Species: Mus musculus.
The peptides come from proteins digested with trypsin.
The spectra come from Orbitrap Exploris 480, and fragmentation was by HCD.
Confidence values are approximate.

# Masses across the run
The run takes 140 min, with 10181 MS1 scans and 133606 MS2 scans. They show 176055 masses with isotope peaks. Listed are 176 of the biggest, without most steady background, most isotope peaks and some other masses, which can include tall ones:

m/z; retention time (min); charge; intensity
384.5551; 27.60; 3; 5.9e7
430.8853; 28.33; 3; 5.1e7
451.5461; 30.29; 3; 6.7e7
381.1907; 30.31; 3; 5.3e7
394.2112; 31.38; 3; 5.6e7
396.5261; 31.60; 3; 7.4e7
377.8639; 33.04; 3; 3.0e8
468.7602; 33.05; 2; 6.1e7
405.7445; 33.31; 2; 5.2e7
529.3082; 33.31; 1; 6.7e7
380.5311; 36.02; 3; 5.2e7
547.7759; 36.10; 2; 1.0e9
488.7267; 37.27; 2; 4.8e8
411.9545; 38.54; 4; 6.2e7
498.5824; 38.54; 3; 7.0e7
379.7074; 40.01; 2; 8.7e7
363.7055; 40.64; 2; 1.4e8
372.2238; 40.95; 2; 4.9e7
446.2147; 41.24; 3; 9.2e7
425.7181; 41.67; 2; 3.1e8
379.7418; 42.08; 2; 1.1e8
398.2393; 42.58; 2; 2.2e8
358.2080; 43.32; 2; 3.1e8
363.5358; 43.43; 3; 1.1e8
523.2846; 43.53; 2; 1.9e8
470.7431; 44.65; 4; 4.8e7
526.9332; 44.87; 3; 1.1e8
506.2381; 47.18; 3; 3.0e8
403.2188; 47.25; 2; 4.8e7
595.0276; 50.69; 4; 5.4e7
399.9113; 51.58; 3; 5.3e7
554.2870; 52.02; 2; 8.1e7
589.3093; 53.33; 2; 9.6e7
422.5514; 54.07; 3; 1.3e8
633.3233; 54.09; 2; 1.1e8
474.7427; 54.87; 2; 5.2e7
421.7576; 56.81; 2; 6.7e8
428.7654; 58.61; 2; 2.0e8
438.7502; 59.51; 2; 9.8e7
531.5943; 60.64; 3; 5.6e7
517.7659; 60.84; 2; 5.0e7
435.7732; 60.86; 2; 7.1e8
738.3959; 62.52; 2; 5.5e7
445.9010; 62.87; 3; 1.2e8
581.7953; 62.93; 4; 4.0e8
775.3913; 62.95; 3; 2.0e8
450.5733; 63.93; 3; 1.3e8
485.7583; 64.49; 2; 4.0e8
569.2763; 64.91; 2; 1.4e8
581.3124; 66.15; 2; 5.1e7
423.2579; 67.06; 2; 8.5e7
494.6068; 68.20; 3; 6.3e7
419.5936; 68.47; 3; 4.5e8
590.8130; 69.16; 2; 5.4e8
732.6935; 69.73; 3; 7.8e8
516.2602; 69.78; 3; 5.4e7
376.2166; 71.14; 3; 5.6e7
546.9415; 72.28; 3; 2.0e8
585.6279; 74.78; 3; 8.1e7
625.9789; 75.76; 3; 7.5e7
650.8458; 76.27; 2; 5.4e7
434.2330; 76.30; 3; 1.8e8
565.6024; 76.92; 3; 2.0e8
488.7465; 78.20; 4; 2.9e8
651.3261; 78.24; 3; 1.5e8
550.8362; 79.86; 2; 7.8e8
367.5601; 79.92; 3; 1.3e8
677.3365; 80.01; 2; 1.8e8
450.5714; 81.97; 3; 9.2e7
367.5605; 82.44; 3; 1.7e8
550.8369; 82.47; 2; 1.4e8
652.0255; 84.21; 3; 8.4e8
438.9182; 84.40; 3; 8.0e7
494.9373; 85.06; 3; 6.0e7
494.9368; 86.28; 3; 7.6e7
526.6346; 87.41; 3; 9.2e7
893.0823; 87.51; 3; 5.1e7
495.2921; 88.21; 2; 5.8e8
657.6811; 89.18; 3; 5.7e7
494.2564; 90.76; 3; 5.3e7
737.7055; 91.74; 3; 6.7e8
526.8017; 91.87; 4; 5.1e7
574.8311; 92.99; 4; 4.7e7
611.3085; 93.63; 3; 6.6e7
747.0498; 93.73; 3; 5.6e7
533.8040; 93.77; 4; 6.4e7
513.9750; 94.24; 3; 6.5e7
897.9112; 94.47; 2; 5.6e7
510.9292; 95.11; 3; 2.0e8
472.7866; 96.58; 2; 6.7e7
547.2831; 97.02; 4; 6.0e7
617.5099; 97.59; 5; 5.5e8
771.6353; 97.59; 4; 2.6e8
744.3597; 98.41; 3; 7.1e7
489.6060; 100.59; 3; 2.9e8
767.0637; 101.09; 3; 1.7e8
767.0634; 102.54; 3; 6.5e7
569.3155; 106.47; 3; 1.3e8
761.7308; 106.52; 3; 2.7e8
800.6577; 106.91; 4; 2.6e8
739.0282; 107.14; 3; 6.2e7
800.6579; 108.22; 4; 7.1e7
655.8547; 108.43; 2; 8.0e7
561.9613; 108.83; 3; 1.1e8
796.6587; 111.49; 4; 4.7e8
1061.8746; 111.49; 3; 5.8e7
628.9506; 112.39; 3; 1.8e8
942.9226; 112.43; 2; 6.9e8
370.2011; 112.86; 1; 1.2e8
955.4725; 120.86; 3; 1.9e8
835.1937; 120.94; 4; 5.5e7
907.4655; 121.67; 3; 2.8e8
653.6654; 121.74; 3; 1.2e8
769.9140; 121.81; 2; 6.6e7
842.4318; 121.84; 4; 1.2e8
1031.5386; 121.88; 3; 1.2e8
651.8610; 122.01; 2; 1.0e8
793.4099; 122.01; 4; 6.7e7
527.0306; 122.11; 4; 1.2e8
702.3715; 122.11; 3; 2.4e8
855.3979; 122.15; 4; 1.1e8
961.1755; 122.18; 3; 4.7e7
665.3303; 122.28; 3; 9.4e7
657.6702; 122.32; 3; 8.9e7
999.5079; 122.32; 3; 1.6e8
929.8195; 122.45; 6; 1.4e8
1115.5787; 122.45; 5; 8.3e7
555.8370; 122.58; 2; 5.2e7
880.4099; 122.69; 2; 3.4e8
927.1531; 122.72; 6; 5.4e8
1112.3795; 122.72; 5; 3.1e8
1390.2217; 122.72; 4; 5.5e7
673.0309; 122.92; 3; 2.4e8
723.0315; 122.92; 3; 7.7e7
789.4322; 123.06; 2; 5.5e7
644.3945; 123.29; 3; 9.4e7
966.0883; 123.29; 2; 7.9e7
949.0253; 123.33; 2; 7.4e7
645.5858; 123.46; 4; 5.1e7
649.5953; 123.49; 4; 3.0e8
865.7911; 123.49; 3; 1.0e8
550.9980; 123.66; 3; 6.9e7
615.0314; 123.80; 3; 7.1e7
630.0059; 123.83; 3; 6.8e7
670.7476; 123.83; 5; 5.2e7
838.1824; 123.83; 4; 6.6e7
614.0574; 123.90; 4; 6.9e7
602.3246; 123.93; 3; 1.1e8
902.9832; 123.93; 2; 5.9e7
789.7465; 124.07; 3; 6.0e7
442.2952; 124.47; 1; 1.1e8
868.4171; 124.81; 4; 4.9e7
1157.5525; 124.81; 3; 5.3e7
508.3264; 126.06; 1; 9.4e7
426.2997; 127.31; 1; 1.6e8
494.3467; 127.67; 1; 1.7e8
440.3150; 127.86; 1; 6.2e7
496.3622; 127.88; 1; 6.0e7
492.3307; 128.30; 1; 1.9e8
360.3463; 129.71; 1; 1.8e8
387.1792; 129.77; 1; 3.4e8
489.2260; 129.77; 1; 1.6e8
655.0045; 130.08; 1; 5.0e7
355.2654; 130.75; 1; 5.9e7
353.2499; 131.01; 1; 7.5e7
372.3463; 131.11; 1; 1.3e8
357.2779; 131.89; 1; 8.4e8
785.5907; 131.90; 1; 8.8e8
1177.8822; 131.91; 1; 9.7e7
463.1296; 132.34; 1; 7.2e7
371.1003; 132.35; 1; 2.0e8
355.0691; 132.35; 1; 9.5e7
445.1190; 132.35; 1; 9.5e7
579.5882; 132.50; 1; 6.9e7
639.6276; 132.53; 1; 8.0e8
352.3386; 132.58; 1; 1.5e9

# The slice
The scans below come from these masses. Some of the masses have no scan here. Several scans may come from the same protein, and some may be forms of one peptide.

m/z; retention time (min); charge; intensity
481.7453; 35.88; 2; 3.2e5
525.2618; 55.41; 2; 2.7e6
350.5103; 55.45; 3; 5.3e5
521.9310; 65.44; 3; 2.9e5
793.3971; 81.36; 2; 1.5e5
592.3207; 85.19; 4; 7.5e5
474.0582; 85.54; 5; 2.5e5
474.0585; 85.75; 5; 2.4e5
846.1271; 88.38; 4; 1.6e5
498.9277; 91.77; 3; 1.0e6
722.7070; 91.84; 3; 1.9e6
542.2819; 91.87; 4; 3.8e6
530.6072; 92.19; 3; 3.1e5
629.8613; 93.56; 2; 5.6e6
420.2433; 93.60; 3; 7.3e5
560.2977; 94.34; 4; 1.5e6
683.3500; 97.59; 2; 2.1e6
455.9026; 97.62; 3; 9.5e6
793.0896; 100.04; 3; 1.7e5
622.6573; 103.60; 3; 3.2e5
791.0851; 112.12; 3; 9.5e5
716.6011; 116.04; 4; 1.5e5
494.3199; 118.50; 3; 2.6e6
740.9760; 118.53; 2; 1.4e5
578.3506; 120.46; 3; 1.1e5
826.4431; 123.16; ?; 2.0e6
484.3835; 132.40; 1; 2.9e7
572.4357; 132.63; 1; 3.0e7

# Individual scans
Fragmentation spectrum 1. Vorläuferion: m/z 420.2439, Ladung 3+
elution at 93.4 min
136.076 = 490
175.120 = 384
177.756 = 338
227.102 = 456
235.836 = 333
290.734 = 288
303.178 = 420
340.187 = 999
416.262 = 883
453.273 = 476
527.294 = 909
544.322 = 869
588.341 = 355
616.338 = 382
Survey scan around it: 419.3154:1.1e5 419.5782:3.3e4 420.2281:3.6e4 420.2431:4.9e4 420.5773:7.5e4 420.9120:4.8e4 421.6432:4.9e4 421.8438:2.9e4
Assigned peaks:
ion	m/z
b3	340.19
y4-NH3	527.29
y3	416.26
y4	544.32
immonium Y	136.08
b4	453.27
int. PE	227.10
y2	303.18
y1	175.12
b5	616.34
a5	588.34
Best match: LPEIYVQLQR
Probability: 0.99

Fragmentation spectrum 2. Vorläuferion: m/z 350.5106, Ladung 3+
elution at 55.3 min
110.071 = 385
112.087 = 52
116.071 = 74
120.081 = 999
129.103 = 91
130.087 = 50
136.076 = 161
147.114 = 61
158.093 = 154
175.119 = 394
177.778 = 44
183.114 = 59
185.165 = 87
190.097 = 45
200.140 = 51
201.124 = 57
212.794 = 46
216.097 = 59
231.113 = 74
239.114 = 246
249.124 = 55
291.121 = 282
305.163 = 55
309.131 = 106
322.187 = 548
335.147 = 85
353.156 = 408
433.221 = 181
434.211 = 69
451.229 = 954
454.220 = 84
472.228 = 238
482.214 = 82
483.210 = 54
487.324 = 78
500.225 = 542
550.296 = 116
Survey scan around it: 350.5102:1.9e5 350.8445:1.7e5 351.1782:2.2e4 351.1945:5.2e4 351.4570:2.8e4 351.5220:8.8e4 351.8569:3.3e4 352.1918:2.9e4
Assigned peaks:
ion	m/z
immonium F	120.08
y3	451.23
y2	322.19
b4	500.23
b3	353.16
y1	175.12
immonium H	110.07
b2	239.11
a4	472.23
y3-H2O	433.22
y1-NH3	158.09
y4	550.30
b3-H2O	335.15
b4-H2O	482.21
int. TN	216.10
y2-NH3	305.16
immonium R-NH3	112.09
Best match: HTNFVEFR
Probability: 0.99

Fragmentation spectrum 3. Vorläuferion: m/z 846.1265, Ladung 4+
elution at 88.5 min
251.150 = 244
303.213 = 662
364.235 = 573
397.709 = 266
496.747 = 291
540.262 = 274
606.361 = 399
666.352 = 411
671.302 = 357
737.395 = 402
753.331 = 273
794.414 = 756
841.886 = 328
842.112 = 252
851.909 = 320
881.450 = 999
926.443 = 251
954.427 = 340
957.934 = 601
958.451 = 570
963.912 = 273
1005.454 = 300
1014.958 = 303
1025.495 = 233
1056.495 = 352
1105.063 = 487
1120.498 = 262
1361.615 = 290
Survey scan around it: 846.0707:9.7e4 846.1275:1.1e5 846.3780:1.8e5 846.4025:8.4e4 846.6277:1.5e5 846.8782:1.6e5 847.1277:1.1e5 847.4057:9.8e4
Assigned peaks:
ion	m/z
y8	881.45
y7	794.41
y2	303.21
y5	666.35
y6	737.40
b6	671.30
y17^2+	954.43
p-NH3^4+	841.89
b17-H2O^2+	1005.45
y9-NH3^2+	496.75
b5	540.26
b19^3+	753.33
b16^2+	963.91
y7^2+	397.71
b19-H2O^2+	1120.50
int. IH	251.15
Best match: MTVAHMWFDNQIHEADTTEDQSGATFDKR
Probability: 0.90

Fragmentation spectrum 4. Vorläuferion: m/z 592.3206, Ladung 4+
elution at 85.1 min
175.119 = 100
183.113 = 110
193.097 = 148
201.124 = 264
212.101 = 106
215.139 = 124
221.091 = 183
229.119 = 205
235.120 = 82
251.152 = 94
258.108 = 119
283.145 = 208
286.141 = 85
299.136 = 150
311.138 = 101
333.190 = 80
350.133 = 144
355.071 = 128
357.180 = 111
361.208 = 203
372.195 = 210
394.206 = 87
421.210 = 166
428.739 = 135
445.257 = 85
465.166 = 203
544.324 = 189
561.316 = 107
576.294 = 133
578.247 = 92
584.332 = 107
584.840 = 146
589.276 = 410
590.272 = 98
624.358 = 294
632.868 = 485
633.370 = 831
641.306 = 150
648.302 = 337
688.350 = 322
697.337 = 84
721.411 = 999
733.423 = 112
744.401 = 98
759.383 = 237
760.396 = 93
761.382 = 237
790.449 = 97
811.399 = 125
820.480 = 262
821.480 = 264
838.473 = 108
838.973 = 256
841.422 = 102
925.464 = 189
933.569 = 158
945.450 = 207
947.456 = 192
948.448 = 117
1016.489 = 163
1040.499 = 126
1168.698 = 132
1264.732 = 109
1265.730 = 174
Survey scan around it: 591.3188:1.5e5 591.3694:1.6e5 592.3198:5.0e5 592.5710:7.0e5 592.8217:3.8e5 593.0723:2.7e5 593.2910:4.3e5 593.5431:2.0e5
Assigned peaks:
ion	m/z
y6	721.41
y11^2+	632.87
y5	624.36
a2	201.12
y7 13C	821.48
y7	820.48
b2	229.12
int. DGYE	465.17
y6^2+	361.21
int. PPHLV	544.32
y8	933.57
int. PNS	299.14
int. GYE	350.13
y11	1264.73
y15^2+	838.47
b5	578.25
b3	286.14
int. LPPH	445.26
Best match: LDGYELPNSLPPHLVPPSHRK
Probability: 0.99

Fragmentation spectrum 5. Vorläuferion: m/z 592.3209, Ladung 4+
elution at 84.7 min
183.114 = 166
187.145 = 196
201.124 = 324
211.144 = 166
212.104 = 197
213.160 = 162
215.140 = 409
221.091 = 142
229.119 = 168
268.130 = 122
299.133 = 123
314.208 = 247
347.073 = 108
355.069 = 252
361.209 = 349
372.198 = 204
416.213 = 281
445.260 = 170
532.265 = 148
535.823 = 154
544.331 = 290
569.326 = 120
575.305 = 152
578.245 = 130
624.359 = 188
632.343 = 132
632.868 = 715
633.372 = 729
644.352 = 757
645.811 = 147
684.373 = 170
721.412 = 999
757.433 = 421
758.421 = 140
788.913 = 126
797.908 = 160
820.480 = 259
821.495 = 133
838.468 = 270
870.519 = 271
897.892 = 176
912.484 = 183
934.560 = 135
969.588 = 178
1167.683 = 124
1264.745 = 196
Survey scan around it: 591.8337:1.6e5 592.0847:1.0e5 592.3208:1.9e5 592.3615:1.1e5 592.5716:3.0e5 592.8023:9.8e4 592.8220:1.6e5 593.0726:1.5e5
Same precursor as scan 4 and at about the same time. Recurring here: scan 4's b5, y5, y6, y6^2+, y7, y11, y11^2+ and y15^2+.
Assigned peaks:
ion	m/z
y6	721.41
y11^2+ 13C	633.37
y11^2+	632.87
y6^2+	361.21
a2	201.12
y15^2+	838.47
y7	820.48
y11	1264.75
y5	624.36
int. LPPH	445.26
b2	229.12
y9^2+	535.82
int. PPSHR	575.31
b5	578.25
y10	1167.68
b3-H2O	268.13
Best match: LDGYELPNSLPPHLVPPSHRK
Probability: 0.90
Looks chimeric with: TLVLIGAQGVGR (2+, m/z 592.36): b2 215.14, b3 314.21, y7 644.35, y8 757.43, y9 870.52, y10 969.59

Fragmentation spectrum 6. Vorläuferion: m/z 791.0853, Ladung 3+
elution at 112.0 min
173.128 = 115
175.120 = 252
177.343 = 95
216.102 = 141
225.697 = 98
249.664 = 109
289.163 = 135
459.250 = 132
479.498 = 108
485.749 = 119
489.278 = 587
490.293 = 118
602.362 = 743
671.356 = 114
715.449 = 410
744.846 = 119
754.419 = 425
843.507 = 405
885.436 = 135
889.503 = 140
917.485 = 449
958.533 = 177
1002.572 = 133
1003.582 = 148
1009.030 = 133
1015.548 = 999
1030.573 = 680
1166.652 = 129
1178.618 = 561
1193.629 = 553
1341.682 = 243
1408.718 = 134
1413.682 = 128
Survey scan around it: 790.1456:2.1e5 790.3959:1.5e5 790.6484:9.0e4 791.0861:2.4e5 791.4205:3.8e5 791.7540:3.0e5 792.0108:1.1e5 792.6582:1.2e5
Assigned peaks:
ion	m/z
y9	1015.55
y5	602.36
b8	1030.57
y4	489.28
y10	1178.62
b9	1193.63
b7	917.49
b6	754.42
y6	715.45
y7	843.51
y1	175.12
y11	1341.68
y8	958.53
a8 13C	1003.58
b14^2+	885.44
y2	289.16
a8	1002.57
b7^2+	459.25
y11^2+	671.36
Best match: VQLREQYLYYGDQLLSLNR
Probability: 0.99

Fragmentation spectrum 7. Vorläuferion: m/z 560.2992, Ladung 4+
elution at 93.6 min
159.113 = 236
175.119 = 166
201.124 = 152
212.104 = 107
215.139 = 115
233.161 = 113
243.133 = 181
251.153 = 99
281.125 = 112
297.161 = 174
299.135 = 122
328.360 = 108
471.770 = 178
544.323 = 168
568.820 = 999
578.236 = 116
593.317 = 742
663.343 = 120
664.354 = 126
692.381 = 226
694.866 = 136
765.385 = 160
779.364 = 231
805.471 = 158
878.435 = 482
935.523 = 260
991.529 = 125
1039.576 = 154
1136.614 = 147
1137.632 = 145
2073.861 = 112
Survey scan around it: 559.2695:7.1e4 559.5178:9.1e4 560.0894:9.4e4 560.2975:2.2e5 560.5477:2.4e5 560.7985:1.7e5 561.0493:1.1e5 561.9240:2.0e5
Compared with scan 4, the neutral mass is about 128.09 Da lighter. Shared peaks include scan 4's b5. Moved by the same mass, divided by the ion's charge: scan 4's y6 to 593.32 (y5 here), y6^2+ to 297.16 (y5^2+ here), y7 to 692.38 (y6 here), y8 to 805.47 (y7 here), y11^2+ to 568.82 (y10^2+ here).
Assigned peaks:
ion	m/z
y10^2+	568.82
y5	593.32
y6	692.38
int. EL	243.13
y8^2+	471.77
y5^2+	297.16
int. PPHLV	544.32
y1	175.12
b14-NH3^2+	765.39
y7	805.47
y9	1039.58
a2	201.12
y10	1136.61
int. PNS	299.14
b5	578.24
int. EL-CO	215.14
int. PNS-H2O	281.13
int. PN	212.10
int. HL	251.15
Best match: LDGYELPNSLPPHLVPPSHR
Probability: 0.90

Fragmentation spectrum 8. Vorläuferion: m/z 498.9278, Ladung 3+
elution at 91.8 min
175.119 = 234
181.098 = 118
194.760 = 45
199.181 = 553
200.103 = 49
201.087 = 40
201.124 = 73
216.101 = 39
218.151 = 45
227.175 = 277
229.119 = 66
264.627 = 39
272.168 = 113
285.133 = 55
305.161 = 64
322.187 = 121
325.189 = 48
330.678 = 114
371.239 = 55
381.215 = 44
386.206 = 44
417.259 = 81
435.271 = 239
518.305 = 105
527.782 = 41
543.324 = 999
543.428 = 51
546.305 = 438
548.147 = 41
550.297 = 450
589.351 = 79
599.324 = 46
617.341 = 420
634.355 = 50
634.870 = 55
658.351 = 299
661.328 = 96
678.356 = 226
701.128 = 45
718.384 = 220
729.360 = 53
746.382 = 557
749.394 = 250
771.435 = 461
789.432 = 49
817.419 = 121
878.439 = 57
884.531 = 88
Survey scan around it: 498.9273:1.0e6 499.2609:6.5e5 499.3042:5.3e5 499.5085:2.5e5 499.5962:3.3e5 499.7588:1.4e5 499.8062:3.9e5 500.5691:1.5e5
Assigned peaks:
ion	m/z
b6	746.38
y4	550.30
b4	546.31
b5	617.34
y6	749.39
y3	435.27
y1	175.12
y5	678.36
a6	718.38
b7	817.42
y2	322.19
y5-H2O^2+	330.68
a4	518.31
y5-NH3	661.33
b3	417.26
int. DL-CO	201.12
int. DL	229.12
y2-NH3	305.16
y7	878.44
b6-NH3	729.36
int. AQ	200.10
b5-H2O	599.32
int. EA	201.09
Best match: RLFEAEAQDLFR
Probability: 0.99

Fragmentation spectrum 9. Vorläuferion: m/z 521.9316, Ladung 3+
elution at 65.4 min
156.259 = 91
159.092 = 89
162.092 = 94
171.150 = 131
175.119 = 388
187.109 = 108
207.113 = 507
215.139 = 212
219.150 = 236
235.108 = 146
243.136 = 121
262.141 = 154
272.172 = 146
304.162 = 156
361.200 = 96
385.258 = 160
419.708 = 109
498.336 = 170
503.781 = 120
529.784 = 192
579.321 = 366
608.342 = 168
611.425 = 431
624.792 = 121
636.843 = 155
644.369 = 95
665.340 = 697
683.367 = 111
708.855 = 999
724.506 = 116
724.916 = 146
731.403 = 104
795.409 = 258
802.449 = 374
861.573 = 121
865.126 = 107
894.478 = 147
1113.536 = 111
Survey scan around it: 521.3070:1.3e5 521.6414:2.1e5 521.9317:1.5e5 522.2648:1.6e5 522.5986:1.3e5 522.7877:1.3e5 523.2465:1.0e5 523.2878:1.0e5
Assigned peaks:
ion	m/z
y13^2+	708.86
y12^2+	665.34
a2	207.11
y1	175.12
y10^2+	579.32
y9^2+	529.78
y2	304.16
b2	235.11
Best match: FSGDVVLAARDEER
Probability: 0.99
Looks chimeric with: ISKEQDHIIIIPR (3+, m/z 521.31): y2 272.17, y3 385.26, y5 611.43, y6 724.51, y7 861.57

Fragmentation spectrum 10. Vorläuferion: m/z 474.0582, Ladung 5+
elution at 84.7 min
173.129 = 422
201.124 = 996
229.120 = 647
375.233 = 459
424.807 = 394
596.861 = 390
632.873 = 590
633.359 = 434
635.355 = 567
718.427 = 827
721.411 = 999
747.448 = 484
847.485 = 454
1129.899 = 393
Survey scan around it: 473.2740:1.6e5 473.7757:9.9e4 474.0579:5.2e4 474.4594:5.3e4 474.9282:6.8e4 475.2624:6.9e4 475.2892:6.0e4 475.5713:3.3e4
Same neutral mass as scan 5, at another charge and at about the same time. Shared peaks include that scan's b2, y6 and y11^2+.
Assigned peaks:
ion	m/z
y6	721.41
a2	201.12
b2	229.12
y11^2+	632.87
Best match: LDGYELPNSLPPHLVPPSHRK
Probability: 0.60
Other candidates: something unlisted, probability 0.40

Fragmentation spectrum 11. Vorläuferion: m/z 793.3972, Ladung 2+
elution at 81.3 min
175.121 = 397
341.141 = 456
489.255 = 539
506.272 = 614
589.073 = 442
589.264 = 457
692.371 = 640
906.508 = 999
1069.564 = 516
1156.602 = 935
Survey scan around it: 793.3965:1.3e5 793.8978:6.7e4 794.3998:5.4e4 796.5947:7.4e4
Assigned peaks:
ion	m/z
y8	906.51
y10	1156.60
y6	692.37
y4	506.27
y4-NH3	489.26
y9	1069.56
b4-H2O	341.14
y1	175.12
Best match: SSPSASYTLSVPYAR
Probability: 0.90

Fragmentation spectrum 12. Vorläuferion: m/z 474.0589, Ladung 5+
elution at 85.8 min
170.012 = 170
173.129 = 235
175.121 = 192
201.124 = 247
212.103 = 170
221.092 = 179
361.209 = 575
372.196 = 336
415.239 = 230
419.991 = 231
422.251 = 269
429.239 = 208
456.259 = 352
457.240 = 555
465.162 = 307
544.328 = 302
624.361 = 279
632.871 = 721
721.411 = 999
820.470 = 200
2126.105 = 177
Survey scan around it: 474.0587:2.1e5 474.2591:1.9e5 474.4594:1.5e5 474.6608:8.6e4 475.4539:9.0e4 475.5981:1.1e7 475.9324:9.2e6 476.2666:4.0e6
The same neutral mass as scan 5, in a different charge state. Shared peaks include scan 5's y5, y6, y6^2+, y7 and y11^2+.
Assigned peaks:
ion	m/z
y6	721.41
y11^2+	632.87
y6^2+	361.21
int. DGYE	465.16
int. PPHLV	544.33
y5	624.36
y11^3+	422.25
a2	201.12
y7	820.47
int. GY	221.09
int. PN	212.10
Best match: LDGYELPNSLPPHLVPPSHRK
Probability: 0.60
Other candidates: something unlisted, probability 0.40

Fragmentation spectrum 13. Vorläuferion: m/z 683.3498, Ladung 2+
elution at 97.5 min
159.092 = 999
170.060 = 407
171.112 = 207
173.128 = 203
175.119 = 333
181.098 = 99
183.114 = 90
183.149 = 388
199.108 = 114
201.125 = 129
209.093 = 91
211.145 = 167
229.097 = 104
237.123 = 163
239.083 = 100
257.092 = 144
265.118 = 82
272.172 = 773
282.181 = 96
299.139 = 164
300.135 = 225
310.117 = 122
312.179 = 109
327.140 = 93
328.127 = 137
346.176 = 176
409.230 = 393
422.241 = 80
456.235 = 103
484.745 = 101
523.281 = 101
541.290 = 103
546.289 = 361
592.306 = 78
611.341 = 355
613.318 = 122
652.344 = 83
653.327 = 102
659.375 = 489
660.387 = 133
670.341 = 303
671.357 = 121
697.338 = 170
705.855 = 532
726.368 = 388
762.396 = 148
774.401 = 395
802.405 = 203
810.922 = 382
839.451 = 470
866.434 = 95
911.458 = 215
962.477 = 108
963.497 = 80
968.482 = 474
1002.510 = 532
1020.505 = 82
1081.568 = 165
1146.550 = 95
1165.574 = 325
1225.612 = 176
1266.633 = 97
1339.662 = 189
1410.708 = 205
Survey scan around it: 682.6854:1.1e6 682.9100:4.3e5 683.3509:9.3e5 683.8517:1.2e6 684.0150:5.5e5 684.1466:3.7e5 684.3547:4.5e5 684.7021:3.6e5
Assigned peaks:
ion	m/z
immonium W	159.09
y7	1002.51
y6	839.45
y5	726.37
y4	611.34
y1	175.12
y8	1165.57
a2	173.13
b3-H2O	346.18
b2	201.13
y2	312.18
y9	1266.63
b2-H2O	183.11
Best match: VTYYLDWIHR
Probability: 0.99

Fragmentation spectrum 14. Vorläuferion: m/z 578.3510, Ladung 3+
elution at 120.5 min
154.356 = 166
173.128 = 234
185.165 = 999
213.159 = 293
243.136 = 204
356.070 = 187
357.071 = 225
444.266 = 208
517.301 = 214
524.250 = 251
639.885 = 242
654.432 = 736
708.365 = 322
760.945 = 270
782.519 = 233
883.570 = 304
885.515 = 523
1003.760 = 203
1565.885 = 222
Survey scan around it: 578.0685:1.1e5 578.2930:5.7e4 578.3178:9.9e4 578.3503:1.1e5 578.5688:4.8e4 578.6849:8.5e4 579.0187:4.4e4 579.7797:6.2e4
Assigned peaks:
ion	m/z
a2	185.17
y6	654.43
y8	883.57
b2	213.16
y13^2+	760.95
y11^2+	639.89
y7	782.52
Best match: LVLEFTFTKPVLAVR
Probability: 0.90

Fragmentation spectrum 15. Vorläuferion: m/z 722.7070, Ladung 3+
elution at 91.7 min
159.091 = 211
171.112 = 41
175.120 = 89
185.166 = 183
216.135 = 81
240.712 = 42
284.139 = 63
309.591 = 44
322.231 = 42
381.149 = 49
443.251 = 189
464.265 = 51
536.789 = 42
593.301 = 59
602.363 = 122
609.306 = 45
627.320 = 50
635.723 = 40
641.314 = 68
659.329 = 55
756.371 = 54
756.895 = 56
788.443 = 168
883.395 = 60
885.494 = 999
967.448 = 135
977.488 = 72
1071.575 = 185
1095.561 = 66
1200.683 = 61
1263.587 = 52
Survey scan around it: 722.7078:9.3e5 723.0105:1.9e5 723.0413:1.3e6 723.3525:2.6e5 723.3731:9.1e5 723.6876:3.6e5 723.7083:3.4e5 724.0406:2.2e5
Assigned peaks:
ion	m/z
y7	885.49
immonium W	159.09
y7^2+	443.25
y8	1071.58
a2	185.17
y6	788.44
b10	967.45
y5	602.36
y1	175.12
int. SK	216.14
y17^2+	977.49
b12^2+	641.31
b11	1095.56
int. WP	284.14
b6	593.30
b5	464.27
Best match: IVGGHEASESKWPWQVSLR
Probability: 0.99

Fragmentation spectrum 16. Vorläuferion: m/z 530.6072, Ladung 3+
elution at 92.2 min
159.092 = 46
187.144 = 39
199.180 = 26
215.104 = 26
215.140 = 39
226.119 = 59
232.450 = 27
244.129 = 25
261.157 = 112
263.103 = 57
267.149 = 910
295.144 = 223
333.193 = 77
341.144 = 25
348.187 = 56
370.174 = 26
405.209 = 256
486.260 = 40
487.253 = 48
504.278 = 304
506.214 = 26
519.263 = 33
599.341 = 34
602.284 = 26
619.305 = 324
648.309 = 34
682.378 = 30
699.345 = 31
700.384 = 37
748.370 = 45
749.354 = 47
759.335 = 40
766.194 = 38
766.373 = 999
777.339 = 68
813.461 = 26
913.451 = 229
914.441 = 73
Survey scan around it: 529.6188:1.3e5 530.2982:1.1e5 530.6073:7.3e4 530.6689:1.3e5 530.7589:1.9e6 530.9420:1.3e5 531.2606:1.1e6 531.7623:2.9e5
Assigned peaks:
ion	m/z
y2	333.19
y6	777.34
b2-H2O	226.12
immonium W	159.09
y6-H2O	759.34
b4	486.26
b6	700.38
y5	648.31
b5	599.34
y4	519.26
b6-H2O	682.38
b7	813.46
b2	244.13
Best match: DKELLTLEEADWK
Probability: 0.90

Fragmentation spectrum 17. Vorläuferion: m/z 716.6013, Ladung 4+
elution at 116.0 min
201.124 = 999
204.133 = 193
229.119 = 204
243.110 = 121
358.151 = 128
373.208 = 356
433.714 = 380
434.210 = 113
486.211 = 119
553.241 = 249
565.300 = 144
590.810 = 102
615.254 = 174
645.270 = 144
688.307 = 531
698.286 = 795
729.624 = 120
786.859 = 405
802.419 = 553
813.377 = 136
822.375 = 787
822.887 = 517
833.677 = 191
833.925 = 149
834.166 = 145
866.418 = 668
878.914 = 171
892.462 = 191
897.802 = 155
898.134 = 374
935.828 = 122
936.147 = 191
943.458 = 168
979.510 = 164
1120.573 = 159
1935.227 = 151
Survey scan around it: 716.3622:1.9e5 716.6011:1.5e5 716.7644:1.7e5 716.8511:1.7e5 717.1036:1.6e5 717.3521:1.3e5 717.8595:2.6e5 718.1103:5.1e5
Assigned peaks:
ion	m/z
b14^2+	822.38
y7	866.42
y7-CH4SO	802.42
b13^2+	786.86
y7^2+	433.71
b15^2+	878.91
y8	979.51
y4	565.30
b14-H2O^2+	813.38
Best match: DQHDTFFLRDPAEALQLPM[+15.9949]GYVQR
Probability: 0.90

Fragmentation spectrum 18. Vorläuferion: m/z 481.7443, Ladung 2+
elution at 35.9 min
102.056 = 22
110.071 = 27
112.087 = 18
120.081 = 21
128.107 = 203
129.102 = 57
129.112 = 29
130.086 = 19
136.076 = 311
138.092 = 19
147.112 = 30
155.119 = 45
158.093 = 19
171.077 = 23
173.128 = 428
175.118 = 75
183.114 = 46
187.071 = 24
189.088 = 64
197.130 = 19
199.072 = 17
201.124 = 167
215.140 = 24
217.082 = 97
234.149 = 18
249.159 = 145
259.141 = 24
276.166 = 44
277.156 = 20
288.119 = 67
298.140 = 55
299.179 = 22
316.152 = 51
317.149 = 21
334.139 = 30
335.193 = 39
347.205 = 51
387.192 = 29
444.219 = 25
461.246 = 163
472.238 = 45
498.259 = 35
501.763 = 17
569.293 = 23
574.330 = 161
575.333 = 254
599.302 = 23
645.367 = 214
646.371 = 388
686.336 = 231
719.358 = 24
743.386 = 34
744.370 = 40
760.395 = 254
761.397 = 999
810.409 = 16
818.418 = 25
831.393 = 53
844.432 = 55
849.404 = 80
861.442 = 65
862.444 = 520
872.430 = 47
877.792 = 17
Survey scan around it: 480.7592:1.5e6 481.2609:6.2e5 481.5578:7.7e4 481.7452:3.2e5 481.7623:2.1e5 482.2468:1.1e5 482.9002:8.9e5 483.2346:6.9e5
Assigned peaks:
ion	m/z
immonium Y	136.08
y6	686.34
a2	249.16
y7	849.40
y1-H2O	129.10
y7-H2O	831.39
y3	335.19
y4	498.26
y1	147.11
b2-H2O	259.14
y5	599.30
b2	277.16
y1-NH3	130.09
Best match: LYSTYSTK
Probability: 0.99
Looks chimeric with: VTDALNATR (2+, m/z 480.76): y1 175.12, b2 201.12, y2 276.17, b3 316.15, y3 347.21, b4 387.19, y4 461.25, y5 574.33, y6 645.37, y7 760.40, y8 861.44

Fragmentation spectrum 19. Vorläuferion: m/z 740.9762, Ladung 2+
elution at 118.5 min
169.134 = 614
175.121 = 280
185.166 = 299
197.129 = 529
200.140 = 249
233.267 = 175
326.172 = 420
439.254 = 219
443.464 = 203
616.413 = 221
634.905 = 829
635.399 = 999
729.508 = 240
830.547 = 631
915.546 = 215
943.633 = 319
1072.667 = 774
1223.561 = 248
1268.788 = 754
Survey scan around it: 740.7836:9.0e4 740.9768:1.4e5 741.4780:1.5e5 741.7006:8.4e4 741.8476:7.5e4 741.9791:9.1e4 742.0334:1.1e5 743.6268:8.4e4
Assigned peaks:
ion	m/z
y11^2+	634.91
y9	1072.67
y11	1268.79
y7	830.55
int. VP-CO	169.13
int. VP	197.13
int. PVE	326.17
y8	943.63
a2	185.17
y1	175.12
y6	729.51
y5	616.41
int. PVEI	439.25
Best match: IVPVEITISLLKR
Probability: 0.99

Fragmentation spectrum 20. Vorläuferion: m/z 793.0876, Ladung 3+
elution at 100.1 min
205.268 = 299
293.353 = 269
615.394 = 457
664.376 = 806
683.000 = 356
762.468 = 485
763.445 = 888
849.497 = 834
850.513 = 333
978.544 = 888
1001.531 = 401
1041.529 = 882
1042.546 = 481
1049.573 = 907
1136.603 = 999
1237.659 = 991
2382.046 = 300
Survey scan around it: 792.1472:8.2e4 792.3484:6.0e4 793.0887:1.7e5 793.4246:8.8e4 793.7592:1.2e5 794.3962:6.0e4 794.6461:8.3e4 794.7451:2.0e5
Assigned peaks:
ion	m/z
y10	1136.60
y11	1237.66
y9	1049.57
b8	763.45
y8	978.54
b10	1041.53
y7	849.50
b7	664.38
y6	762.47
y5	615.39
Best match: GTHGVIVVYDVTSAESFVNVKR
Probability: 0.90

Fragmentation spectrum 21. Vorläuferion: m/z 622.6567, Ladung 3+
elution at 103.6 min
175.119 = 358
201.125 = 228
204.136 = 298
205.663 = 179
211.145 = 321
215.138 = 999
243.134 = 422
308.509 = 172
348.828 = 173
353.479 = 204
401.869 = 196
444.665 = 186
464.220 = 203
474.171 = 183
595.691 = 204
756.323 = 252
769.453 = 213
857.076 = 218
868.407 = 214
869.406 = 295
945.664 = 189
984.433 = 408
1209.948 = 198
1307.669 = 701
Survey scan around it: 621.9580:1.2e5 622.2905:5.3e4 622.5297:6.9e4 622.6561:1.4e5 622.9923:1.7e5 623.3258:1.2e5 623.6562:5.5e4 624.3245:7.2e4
Assigned peaks:
ion	m/z
a2	215.14
y11	1307.67
b2	243.13
y8	984.43
int. PI	211.15
y2	204.14
y7	869.41
y6	756.32
b7	769.45
y4	464.22
Best match: LESTKPIIDLYEEMGK
Probability: 0.99

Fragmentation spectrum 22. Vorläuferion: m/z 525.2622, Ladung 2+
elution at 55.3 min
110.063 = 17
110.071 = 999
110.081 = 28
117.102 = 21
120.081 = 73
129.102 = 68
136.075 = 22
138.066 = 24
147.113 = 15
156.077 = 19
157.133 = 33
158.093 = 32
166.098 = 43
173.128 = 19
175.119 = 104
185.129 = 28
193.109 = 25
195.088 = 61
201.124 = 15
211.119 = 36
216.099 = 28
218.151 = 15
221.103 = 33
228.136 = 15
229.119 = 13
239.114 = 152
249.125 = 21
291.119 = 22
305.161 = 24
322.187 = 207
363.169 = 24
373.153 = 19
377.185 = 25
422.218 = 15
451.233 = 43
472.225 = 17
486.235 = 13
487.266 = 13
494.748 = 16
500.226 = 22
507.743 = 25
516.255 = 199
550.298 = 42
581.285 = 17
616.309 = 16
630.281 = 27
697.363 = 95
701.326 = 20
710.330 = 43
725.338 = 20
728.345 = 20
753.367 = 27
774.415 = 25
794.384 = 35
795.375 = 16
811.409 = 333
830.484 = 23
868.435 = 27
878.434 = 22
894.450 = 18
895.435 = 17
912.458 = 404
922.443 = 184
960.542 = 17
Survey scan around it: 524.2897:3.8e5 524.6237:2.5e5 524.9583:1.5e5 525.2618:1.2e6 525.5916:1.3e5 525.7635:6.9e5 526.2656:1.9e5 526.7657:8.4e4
Same neutral mass as scan 2, in a different charge state and at about the same time. Recurring here: scan 2's b2, b4, y1, y2, y3 and y4.
Assigned peaks:
ion	m/z
immonium H	110.07
y7	912.46
y6	811.41
y2	322.19
p-H2O^2+	516.26
b2	239.11
y1	175.12
y5	697.36
immonium F	120.08
y3	451.23
b6-H2O	710.33
y4	550.30
a2	211.12
y6-NH3	794.38
b2-H2O	221.10
y1-NH3	158.09
int. TN	216.10
int. TNF	363.17
y2-NH3	305.16
b4	500.23
b6	728.35
y7-H2O	894.45
b5-H2O	581.29
y7-NH3	895.44
int. VE-CO	201.12
int. VE	229.12
Best match: HTNFVEFR
Probability: 0.99

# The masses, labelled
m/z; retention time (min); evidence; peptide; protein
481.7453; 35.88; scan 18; LYSTYSTK; Gpld1
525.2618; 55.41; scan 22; HTNFVEFR; Ap2s1
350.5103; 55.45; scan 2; HTNFVEFR; Ap2s1
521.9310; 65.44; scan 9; FSGDVVLAARDEER; Cbr1
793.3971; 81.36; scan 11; SSPSASYTLSVPYAR; Gpld1
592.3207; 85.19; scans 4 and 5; LDGYELPNSLPPHLVPPSHRK; Ehd4
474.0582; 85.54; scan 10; LDGYELPNSLPPHLVPPSHRK (uncertain); Ehd4, if the peptide is right
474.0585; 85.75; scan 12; LDGYELPNSLPPHLVPPSHRK (uncertain); Ehd4, if the peptide is right
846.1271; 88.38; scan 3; MTVAHMWFDNQIHEADTTEDQSGATFDKR; Atp1a2
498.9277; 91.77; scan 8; RLFEAEAQDLFR; Ehd4
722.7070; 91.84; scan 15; IVGGHEASESKWPWQVSLR; Tpsb2
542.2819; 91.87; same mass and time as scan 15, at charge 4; IVGGHEASESKWPWQVSLR; Tpsb2
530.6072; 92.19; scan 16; DKELLTLEEADWK; Gpld1
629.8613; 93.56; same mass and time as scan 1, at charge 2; LPEIYVQLQR; Ehd4
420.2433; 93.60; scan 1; LPEIYVQLQR; Ehd4
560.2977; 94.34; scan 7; LDGYELPNSLPPHLVPPSHR; Ehd4
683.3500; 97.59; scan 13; VTYYLDWIHR; Tpsb2
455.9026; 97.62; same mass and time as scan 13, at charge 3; VTYYLDWIHR; Tpsb2
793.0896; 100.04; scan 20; GTHGVIVVYDVTSAESFVNVKR; Rab35
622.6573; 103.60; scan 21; LESTKPIIDLYEEMGK; Cmpk1
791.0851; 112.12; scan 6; VQLREQYLYYGDQLLSLNR; Tpsb2
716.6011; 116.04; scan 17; DQHDTFFLRDPAEALQLPM[+15.9949]GYVQR; Farsa
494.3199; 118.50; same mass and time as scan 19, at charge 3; IVPVEITISLLKR; Cmpk1
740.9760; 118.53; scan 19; IVPVEITISLLKR; Cmpk1
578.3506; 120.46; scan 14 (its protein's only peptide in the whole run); LVLEFTFTKPVLAVR; Wdr45 (rests on one peptide)
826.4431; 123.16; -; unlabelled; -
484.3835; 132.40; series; likely a PEG-type polymer or detergent, in a series 44.026 Da apart in neutral mass; -
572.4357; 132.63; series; likely a PEG-type polymer or detergent, in a series 44.026 Da apart in neutral mass; -

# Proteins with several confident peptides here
- Scans 1, 4, 5, 7 and 8: 4 peptides of EH domain-containing protein 4 (Ehd4, Q9EQP2). These scans cover residues 272-283, 338-347 and 515-535 of its 541 residues. Scans 10 and 12 may belong here too.
- Scans 6, 13 and 15: 3 peptides of Tryptase beta-2 (Tpsb2, P21845). These scans cover residues 32-50, 89-107 and 261-270 of its 276 residues.
- Scans 11, 16 and 18: 3 peptides of Phosphatidylinositol-glycan-specific phospholipase D (Gpld1, O70362). These scans cover residues 224-231, 363-377 and 553-565 of its 837 residues.
- Scans 19 and 21: 2 peptides of UMP-CMP kinase (Cmpk1, Q9DBP5). These scans cover residues 62-74 and 156-171 of its 196 residues.